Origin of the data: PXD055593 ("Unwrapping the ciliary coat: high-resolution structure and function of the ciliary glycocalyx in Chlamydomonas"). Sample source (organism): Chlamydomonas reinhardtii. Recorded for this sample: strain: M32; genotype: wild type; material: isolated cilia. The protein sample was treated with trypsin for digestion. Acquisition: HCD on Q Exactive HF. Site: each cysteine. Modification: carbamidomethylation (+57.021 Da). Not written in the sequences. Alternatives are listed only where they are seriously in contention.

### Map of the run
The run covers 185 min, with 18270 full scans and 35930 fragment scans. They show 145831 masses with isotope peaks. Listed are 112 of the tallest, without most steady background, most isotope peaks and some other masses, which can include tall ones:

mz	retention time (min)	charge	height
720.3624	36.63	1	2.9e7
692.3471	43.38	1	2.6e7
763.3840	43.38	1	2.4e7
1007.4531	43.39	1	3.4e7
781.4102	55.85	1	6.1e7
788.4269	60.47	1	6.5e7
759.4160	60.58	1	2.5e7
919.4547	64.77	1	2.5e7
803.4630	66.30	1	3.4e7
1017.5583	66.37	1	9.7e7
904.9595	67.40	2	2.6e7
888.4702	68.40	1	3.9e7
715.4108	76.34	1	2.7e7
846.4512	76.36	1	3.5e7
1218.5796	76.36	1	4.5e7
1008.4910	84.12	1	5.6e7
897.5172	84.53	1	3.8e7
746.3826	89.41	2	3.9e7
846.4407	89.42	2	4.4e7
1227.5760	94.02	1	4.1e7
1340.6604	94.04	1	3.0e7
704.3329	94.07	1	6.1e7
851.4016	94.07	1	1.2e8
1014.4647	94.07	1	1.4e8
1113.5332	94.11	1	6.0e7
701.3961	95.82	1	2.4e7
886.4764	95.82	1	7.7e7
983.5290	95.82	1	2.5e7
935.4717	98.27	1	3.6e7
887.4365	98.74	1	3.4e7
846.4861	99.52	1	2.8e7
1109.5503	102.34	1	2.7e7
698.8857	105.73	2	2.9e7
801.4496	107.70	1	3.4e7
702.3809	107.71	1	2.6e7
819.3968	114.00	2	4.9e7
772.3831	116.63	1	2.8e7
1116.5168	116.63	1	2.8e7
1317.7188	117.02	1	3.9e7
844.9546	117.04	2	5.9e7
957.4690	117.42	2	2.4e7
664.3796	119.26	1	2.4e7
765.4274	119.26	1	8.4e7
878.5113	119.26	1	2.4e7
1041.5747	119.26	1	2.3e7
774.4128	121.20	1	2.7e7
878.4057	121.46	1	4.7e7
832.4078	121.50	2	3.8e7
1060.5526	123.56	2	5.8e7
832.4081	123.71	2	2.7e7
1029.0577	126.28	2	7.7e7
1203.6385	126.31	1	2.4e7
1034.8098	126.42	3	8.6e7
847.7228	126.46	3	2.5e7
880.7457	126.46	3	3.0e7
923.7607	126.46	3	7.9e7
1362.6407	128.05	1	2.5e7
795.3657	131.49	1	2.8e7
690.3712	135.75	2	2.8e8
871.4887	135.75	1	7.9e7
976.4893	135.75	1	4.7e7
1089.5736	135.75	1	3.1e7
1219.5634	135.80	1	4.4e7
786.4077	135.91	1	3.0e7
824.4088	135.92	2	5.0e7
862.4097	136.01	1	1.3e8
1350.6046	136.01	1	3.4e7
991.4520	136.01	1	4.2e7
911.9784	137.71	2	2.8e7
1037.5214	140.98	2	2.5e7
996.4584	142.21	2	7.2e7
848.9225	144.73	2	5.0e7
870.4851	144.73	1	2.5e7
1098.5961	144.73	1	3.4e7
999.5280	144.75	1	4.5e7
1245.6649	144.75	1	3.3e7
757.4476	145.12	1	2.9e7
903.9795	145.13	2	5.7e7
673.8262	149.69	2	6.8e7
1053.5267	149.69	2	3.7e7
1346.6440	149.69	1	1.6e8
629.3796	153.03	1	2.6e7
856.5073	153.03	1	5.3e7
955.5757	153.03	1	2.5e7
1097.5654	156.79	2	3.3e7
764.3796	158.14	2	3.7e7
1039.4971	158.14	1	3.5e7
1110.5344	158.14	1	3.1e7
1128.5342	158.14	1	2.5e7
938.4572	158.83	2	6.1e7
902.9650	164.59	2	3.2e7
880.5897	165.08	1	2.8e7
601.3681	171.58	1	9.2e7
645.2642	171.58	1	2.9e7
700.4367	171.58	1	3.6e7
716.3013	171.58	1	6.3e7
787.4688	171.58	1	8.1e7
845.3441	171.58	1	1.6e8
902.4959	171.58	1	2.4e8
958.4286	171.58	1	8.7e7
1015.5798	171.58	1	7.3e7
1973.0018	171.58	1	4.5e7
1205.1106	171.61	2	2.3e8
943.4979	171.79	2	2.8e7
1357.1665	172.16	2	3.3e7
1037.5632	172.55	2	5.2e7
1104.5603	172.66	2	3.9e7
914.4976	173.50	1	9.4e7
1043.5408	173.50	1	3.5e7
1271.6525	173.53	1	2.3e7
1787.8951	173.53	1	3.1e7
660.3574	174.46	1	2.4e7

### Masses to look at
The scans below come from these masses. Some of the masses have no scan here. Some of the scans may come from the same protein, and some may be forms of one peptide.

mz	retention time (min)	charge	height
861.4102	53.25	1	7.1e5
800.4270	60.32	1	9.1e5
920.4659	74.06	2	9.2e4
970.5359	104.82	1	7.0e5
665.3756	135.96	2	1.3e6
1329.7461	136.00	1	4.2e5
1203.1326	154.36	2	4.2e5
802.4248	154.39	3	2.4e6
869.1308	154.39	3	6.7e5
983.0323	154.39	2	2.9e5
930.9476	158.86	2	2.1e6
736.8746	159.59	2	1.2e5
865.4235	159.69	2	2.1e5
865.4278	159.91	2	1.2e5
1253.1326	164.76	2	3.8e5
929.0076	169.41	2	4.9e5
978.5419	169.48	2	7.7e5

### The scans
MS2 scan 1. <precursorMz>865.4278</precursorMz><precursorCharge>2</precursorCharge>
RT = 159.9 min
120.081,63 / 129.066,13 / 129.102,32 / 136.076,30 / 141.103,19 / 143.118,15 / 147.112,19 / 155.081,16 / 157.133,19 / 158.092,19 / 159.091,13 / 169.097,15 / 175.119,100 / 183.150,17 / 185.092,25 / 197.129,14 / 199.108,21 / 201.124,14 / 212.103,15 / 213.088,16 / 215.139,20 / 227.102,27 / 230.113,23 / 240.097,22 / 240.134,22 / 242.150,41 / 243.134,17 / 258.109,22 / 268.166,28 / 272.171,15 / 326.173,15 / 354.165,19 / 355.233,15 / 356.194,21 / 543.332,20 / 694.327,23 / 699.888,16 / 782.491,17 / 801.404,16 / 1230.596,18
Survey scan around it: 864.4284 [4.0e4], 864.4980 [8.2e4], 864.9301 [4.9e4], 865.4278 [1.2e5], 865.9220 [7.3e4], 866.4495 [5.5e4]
Annotated peaks: 175.119 = y1 +R; 694.327 = y5; 1230.596 = y10; 801.404 = y13++ +ELE; 258.109 = b2 +QE; 158.092 = y1-NH3; 240.097 = b2-H2O; 354.165 = b3-NH3; 230.113 = a2; 120.081 = imm. F; 159.091 = imm. W
Shortlist:
* QELETQLGHGWFER (prob. 0.55)

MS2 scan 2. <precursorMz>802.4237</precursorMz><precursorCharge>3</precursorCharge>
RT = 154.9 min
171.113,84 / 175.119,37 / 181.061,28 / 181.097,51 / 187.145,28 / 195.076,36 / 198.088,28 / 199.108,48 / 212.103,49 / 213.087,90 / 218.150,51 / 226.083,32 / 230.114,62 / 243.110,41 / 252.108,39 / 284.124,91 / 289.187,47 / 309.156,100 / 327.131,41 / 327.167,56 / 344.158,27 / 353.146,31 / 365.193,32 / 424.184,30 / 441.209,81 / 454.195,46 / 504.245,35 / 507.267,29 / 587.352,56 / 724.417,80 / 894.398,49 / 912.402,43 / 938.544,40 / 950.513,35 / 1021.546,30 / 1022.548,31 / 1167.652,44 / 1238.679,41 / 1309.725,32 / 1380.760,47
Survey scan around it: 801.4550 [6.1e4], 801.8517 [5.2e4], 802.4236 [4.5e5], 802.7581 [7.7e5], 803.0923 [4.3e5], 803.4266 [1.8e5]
Annotated peaks: 218.150 = y2 +AK; 289.187 = y3 +A; 587.352 = y6 +NLA; 724.417 = y7 +H; 938.544 = y9 +TL; 1167.652 = y11 +TQ; 1238.679 = y12 +A; 1309.725 = y13 +A; 1380.760 = y14 +A; 199.108 = b2 +PT; 327.167 = b3 +Q; 441.209 = b4 +N; 912.402 = b9; 181.097 = b2-H2O; 309.156 = b3-H2O; 424.184 = b4-NH3; 894.398 = b9-H2O; 171.113 = a2; 212.103 = internal NP; 213.087 = internal PD; 230.114 = internal TQ; 243.110 = internal QN; 252.108 = internal HN; 284.124 = internal PDA; 327.131 = internal NPD; 344.158 = internal TQN; 365.193 = internal LHN
Shortlist:
* PTQNPDASTIAAATQTLHNLAAAK (prob. 0.99)

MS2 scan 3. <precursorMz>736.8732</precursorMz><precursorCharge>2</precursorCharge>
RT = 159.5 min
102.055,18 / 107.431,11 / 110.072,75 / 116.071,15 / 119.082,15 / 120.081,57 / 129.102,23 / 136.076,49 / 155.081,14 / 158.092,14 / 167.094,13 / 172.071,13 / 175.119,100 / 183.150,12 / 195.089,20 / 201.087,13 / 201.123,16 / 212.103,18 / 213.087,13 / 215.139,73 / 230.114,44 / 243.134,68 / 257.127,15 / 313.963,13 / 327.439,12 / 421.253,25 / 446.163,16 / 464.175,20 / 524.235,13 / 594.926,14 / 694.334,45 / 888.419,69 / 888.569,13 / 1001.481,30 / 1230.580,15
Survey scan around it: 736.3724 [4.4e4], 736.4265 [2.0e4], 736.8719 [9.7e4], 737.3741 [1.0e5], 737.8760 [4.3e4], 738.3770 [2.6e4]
Annotated peaks: 175.119 = y1 +R; 694.334 = y5; 888.419 = y7 +GH; 1001.481 = y8 +L; 1230.580 = y10 +TQ; 243.134 = b2 +LE; 158.092 = y1-NH3; 215.139 = a2; 167.094 = internal GH-CO; 195.089 = internal GH; 212.103 = internal TQ-H2O; 230.114 = internal TQ; 102.055 = imm. E; 110.072 = imm. H; 120.081 = imm. F
Shortlist:
* LETQLGHGWFER (prob. 0.70)

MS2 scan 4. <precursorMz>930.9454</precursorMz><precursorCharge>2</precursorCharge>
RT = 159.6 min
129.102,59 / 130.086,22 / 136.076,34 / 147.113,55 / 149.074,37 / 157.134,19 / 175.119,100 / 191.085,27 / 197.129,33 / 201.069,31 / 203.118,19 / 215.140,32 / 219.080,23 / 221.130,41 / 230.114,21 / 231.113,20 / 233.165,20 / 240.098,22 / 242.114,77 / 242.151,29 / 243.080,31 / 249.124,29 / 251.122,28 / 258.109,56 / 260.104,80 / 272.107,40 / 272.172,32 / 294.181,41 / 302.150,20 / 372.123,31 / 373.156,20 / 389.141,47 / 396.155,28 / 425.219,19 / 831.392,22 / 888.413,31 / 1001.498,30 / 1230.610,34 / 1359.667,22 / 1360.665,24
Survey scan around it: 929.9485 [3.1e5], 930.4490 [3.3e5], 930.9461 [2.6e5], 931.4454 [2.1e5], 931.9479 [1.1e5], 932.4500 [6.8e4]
Annotated peaks: 175.119 = y1 +R; 831.392 = y6; 888.413 = y7 +G; 1001.498 = y8 +L; 1230.610 = y10 +TQ; 1359.667 = y11 +E; 260.104 = b2 +MQ; 389.141 = b3 +E; 243.080 = b2-NH3; 372.123 = b3-NH3; 1360.665 = y11 13C
Shortlist:
* MQELETQLGHGWFER (prob. 0.99)

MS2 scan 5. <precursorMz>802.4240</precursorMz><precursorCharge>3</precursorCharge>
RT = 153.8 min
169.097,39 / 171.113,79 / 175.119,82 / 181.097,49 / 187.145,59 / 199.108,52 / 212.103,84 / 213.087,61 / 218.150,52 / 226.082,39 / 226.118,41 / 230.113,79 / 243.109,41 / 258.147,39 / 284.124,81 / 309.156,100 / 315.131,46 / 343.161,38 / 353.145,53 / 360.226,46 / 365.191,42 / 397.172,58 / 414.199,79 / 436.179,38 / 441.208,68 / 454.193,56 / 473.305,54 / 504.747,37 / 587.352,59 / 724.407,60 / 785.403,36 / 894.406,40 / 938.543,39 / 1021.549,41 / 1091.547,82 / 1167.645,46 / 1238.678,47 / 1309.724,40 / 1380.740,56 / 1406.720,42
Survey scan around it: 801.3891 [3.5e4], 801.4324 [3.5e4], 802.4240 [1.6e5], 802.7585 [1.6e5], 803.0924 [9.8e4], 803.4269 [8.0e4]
The same precursor as scan 2. The peaks in common include that scan's y2, y6, y7, y9, y11, y12, y13 and y14.
Annotated peaks: 218.150 = y2 +AK; 360.226 = y4 +AA; 473.305 = y5 +L; 587.352 = y6 +N; 724.407 = y7 +H; 938.543 = y9 +TL; 1167.645 = y11 +TQ; 1238.678 = y12 +A; 1309.724 = y13 +A; 1380.740 = y14 +A; 199.108 = b2 +PT; 441.208 = b4 +QN; 181.097 = b2-H2O; 309.156 = b3-H2O; 894.406 = b9-H2O; 171.113 = a2; 212.103 = internal NP; 213.087 = internal PD; 230.113 = internal TQ; 243.109 = internal QN; 284.124 = internal PDA; 365.191 = internal LHN
Shortlist:
* PTQNPDASTIAAATQTLHNLAAAK (prob. 0.99)

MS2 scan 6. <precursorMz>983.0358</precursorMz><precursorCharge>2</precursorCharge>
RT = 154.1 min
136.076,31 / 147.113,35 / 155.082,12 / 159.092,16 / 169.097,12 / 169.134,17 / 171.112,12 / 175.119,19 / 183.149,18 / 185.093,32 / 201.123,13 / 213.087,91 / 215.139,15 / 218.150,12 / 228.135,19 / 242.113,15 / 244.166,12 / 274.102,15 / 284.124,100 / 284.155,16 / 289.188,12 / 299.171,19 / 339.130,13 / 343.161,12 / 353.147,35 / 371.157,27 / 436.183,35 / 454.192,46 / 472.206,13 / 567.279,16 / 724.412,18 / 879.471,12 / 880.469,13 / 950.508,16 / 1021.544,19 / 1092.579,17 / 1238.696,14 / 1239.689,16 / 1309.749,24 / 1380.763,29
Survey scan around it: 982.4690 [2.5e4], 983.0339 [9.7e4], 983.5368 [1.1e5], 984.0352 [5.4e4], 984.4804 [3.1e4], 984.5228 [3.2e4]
Relative to scan 2, the neutral mass is about 440.19 Da lighter. The two peak together, so the shorter may have broken off the longer in the ion source. The peaks in common include that scan's y2, y3, y7, y12 and y14. Moved by the same mass: scan 2's b9 to 472.206 (b5 here).
Annotated peaks: 147.113 = y1 +K; 218.150 = y2 +A; 289.188 = y3 +A; 724.412 = y7; 1238.696 = y12; 1380.763 = y14 +AA; 213.087 = b2 +PD; 284.124 = b3 +A; 371.157 = b4 +S; 472.206 = b5 +T; 201.123 = y2-NH3; 353.147 = b4-H2O; 454.192 = b5-H2O; 567.279 = b6-H2O; 185.093 = a2; 343.161 = a4; 215.139 = internal TI; 228.135 = internal NL; 274.102 = internal DAS; 299.171 = internal NLA; 1239.689 = y12 13C
Shortlist:
* PDASTIAAATQTLHNLAAAK (prob. 0.99)

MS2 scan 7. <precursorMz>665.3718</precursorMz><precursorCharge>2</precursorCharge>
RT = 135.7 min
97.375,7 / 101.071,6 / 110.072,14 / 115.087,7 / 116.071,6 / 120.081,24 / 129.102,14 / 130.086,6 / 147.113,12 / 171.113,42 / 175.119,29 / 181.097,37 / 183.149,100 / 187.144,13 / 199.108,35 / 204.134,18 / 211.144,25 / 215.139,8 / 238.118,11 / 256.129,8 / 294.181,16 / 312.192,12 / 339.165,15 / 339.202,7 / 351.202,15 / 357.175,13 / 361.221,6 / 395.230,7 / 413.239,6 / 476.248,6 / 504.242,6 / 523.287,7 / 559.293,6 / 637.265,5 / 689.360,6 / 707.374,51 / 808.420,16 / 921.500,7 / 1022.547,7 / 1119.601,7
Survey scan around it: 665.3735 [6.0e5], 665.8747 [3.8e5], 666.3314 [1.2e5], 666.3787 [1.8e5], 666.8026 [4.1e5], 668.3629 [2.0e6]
Annotated peaks: 147.113 = y1 +K; 204.134 = y2 +G; 351.202 = y3 +F; 523.287 = y5 +AT; 707.374 = y7 +PS; 808.420 = y8 +T; 921.500 = y9 +L; 1022.547 = y10 +T; 1119.601 = y11 +P; 211.144 = b2 +PL; 129.102 = y1-H2O; 130.086 = y1-NH3; 689.360 = y7-H2O; 183.149 = a2; 171.113 = internal PT-CO; 181.097 = internal PT-H2O; 187.144 = internal TL-CO; 199.108 = internal PT; 215.139 = internal TL; 238.118 = internal PSA-H2O; 256.129 = internal PSA; 294.181 = internal LPT-H2O; 312.192 = internal LPT; 357.175 = internal TPSA; 413.239 = internal PTLT; 504.242 = internal PSATF; 120.081 = imm. F
Shortlist:
* PLPTLTPSATFGK (prob. 0.99)

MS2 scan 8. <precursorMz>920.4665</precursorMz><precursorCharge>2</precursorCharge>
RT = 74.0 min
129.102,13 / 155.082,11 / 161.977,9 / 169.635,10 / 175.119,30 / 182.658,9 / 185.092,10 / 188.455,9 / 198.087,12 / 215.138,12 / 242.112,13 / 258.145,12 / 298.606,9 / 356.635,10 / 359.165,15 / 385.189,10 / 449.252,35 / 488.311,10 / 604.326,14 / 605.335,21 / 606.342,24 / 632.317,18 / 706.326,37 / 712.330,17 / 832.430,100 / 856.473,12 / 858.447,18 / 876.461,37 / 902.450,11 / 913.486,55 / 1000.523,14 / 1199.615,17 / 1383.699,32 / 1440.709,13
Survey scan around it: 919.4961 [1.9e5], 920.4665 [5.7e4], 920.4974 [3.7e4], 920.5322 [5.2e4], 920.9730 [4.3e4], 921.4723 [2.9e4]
Annotated peaks: 175.119 = y1 +R; 632.317 = y8; 913.486 = y11 +PAL; 1000.523 = y12 +S; 1199.615 = y15 +GAA; 1383.699 = y17 +PS; 1440.709 = y18 +G; 258.145 = b3 +LGS; 359.165 = y4-NH3; 242.112 = internal GPS
Shortlist:
* LGSAAGPSGAASPALGAAGGGSR (prob. 0.90)

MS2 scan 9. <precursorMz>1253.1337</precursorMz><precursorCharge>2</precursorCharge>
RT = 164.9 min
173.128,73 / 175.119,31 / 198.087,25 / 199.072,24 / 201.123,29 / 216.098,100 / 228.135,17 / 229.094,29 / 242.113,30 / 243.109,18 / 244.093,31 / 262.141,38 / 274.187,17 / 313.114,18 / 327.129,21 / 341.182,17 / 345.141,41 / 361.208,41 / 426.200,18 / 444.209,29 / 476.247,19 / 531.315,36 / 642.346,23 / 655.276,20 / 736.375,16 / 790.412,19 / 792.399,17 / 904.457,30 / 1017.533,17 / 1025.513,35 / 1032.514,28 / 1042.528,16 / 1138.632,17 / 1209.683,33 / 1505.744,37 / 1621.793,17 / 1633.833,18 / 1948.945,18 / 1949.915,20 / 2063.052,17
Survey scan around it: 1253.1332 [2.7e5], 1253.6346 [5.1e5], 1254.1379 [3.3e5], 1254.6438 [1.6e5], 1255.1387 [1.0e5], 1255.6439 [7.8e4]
Annotated peaks: 262.141 = y2 +DK; 361.208 = y3 +V; 531.315 = y5 +GL; 790.412 = y7 +MQ; 904.457 = y8 +N; 1032.514 = y9 +Q; 1633.833 = y14; 201.123 = b2 +SL; 444.209 = b4 +QD; 642.346 = y6-NH3; 426.200 = b4-H2O; 173.128 = a2
Shortlist:
* SLQDNTNVFINNIQNMQGLVDK (prob. 0.90)

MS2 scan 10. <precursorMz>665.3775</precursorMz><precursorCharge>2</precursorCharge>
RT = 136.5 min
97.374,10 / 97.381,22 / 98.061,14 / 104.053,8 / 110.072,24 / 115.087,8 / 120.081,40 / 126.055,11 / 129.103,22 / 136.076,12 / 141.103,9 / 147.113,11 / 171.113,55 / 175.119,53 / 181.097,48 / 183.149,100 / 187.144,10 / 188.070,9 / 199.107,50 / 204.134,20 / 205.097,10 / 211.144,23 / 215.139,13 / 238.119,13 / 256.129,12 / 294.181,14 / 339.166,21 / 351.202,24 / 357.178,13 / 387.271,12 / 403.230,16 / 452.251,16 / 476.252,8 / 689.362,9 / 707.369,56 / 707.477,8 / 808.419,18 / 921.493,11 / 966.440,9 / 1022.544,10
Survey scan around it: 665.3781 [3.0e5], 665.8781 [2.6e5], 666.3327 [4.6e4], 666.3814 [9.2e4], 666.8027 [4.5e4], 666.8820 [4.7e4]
Same precursor as scan 7. The peaks in common include that scan's b2, y1, y2, y3, y7, y8, y9 and y10.
Annotated peaks: 147.113 = y1 +K; 204.134 = y2 +G; 351.202 = y3 +F; 452.251 = y4 +T; 707.369 = y7 +PSA; 808.419 = y8 +T; 921.493 = y9 +L; 1022.544 = y10 +T; 211.144 = b2 +PL; 129.103 = y1-H2O; 689.362 = y7-H2O; 183.149 = a2; 238.119 = internal PSA-H2O; 256.129 = internal PSA; 357.178 = internal TPSA; 120.081 = imm. F
Shortlist:
* PLPTLTPSATFGK (prob. 0.99)

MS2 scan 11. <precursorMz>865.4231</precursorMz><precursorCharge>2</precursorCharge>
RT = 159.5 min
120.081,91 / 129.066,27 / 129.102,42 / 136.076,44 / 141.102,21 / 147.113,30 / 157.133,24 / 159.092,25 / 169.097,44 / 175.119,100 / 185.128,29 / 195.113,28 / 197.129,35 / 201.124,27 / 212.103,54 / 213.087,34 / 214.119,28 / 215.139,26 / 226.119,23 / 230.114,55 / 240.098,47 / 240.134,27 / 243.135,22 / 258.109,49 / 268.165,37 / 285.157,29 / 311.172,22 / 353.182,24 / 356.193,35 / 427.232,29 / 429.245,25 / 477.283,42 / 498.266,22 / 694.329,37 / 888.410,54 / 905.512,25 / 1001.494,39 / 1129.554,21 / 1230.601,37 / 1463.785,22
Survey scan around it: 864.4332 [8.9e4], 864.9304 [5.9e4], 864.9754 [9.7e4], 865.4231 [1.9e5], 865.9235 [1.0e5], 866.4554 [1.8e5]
Against scan 4, this peptide measures about 131.04 Da lighter. Recurring here: that scan's y1, y7, y8 and y10.
Annotated peaks: 175.119 = y1 +R; 694.329 = y5; 888.410 = y7 +GH; 1001.494 = y8 +L; 1129.554 = y9 +Q; 1230.601 = y10 +T; 258.109 = b2 +QE; 240.098 = b2-H2O; 353.182 = b3-H2O; 230.114 = a2; 215.139 = internal EL-CO; 243.135 = internal EL; 120.081 = imm. F; 159.092 = imm. W
Shortlist:
* QELETQLGHGWFER (prob. 0.99)

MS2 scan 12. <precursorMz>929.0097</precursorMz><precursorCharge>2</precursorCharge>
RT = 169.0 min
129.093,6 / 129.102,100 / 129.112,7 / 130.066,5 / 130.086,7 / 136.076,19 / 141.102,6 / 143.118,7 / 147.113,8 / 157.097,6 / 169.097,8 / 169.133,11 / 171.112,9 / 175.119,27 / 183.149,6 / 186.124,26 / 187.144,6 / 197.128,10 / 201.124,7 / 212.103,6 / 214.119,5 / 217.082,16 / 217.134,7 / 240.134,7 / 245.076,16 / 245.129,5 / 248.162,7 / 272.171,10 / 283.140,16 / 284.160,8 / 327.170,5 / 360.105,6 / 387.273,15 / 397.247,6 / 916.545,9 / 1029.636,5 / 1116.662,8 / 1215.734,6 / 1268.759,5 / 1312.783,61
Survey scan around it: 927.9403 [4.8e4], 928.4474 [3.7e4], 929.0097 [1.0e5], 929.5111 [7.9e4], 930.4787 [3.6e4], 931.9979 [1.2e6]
Annotated peaks: 175.119 = y1 +R; 387.273 = y3 +VL; 916.545 = y8; 1029.636 = y9 +I; 1116.662 = y10 +S; 1215.734 = y11 +V; 1312.783 = y12 +P; 245.076 = b2 +DE; 360.105 = b3 +D; 217.082 = a2; 284.160 = internal PVS; 397.247 = internal PVSI; 129.112 = imm. R
Shortlist:
* DEDGKPVSIVTLTDVLR (prob. 0.99)

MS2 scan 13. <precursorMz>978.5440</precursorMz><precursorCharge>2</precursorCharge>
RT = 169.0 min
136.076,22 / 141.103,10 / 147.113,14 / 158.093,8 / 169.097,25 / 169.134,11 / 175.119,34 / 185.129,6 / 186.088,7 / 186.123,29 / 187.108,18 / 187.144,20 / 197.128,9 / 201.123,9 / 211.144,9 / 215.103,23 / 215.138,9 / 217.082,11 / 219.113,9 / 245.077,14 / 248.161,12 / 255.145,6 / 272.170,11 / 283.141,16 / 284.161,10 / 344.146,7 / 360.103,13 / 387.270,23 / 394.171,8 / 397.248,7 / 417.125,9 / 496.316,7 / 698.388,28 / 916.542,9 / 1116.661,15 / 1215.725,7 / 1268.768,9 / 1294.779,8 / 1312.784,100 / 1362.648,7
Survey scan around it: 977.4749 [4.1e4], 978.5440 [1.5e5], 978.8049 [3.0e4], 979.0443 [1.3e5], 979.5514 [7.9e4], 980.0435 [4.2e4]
Compared with scan 12, this peptide measures about 99.07 Da heavier. The peaks in common include scan 12's y1, y3, y8, y10, y11 and y12. Moved by the same mass: scan 12's b2 to 344.146 (b3 here).
Annotated peaks: 175.119 = y1 +R; 387.270 = y3 +VL; 916.542 = y8; 1116.661 = y10 +SI; 1215.725 = y11 +V; 1312.784 = y12 +P; 215.103 = b2 +VD; 344.146 = b3 +E; 158.093 = y1-NH3; 1294.779 = y12-H2O; 187.108 = a2; 169.134 = internal PV-CO; 186.123 = internal GK; 187.144 = internal TL-CO; 197.128 = internal PV; 201.123 = internal SI; 215.138 = internal TL; 217.082 = internal TD; 245.077 = internal DE; 284.161 = internal PVS; 360.103 = internal DED; 417.125 = internal DEDG; 496.316 = internal PVSIV
Shortlist:
* VDEDGKPVSIVTLTDVLR (prob. 0.90)

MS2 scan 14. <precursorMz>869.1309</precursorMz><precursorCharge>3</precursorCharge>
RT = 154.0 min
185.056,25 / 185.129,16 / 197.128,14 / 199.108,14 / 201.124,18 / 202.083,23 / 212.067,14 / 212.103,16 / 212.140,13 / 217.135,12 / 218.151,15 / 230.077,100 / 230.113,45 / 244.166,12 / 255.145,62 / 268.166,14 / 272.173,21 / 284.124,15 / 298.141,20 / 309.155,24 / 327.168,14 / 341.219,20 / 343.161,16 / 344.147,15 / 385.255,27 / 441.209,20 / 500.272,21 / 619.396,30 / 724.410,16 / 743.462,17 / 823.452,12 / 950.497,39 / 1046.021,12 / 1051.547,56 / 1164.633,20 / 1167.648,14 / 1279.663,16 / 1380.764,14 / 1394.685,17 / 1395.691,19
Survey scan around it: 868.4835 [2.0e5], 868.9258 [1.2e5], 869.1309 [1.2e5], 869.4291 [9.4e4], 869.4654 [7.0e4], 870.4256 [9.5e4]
Compared with scan 5, this peptide measures about 200.12 Da heavier. The two peak together, so the shorter may have broken off the longer in the ion source. Shared peaks include scan 5's y2, y7, y11 and y14.
Annotated peaks: 218.151 = y2 +AK; 724.410 = y7; 1167.648 = y11; 1380.764 = y14 +AAA; 201.124 = b2 +TV
Shortlist:
* TVPTQNPDASTIAAATQTLHNLAAAK (prob. 0.60)

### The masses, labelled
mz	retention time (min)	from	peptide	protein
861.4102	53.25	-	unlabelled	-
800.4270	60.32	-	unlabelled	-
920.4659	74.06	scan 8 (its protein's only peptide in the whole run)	LGSAAGPSGAASPALGAAGGGSR	C-type lectin domain-containing protein (A0A2K3DRP3) (rests on one peptide)
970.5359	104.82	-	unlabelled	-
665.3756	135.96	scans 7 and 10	PLPTLTPSATFGK	CBS domain-containing protein (A8J5B8)
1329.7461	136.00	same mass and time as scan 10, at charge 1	PLPTLTPSATFGK	CBS domain-containing protein (A8J5B8)
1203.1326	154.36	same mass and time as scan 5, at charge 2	PTQNPDASTIAAATQTLHNLAAAK	fap144
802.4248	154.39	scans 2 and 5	PTQNPDASTIAAATQTLHNLAAAK	fap144
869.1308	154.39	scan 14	TVPTQNPDASTIAAATQTLHNLAAAK (uncertain)	fap144, if the peptide is right
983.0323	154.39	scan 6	PDASTIAAATQTLHNLAAAK	fap144
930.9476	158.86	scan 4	MQELETQLGHGWFER	CBS domain-containing protein (A8J5B8)
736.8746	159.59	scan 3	LETQLGHGWFER (uncertain)	CBS domain-containing protein (A8J5B8), if the peptide is right
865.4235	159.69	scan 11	QELETQLGHGWFER	CBS domain-containing protein (A8J5B8)
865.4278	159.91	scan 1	QELETQLGHGWFER (uncertain)	CBS domain-containing protein (A8J5B8), if the peptide is right
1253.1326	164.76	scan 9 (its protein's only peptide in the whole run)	SLQDNTNVFINNIQNMQGLVDK	IFT20 (rests on one peptide)
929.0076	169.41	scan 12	DEDGKPVSIVTLTDVLR	CBS domain-containing protein (A8J5B8)
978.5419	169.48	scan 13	VDEDGKPVSIVTLTDVLR	CBS domain-containing protein (A8J5B8)

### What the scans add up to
- Scans 2, 5 and 6: 2 peptides of Flagellar associated protein (fap144, A8JG37). These scans cover residues 54-77 of its 144 residues. Scan 14 may belong here too.
- Scans 4, 7, 10, 11, 12 and 13: 5 peptides of CBS domain-containing protein (CHLRE_12g528000v5, A8J5B8). These scans cover residues 78-92, 321-333 and 349-366 of its 409 residues. Scans 1 and 3 may belong here too.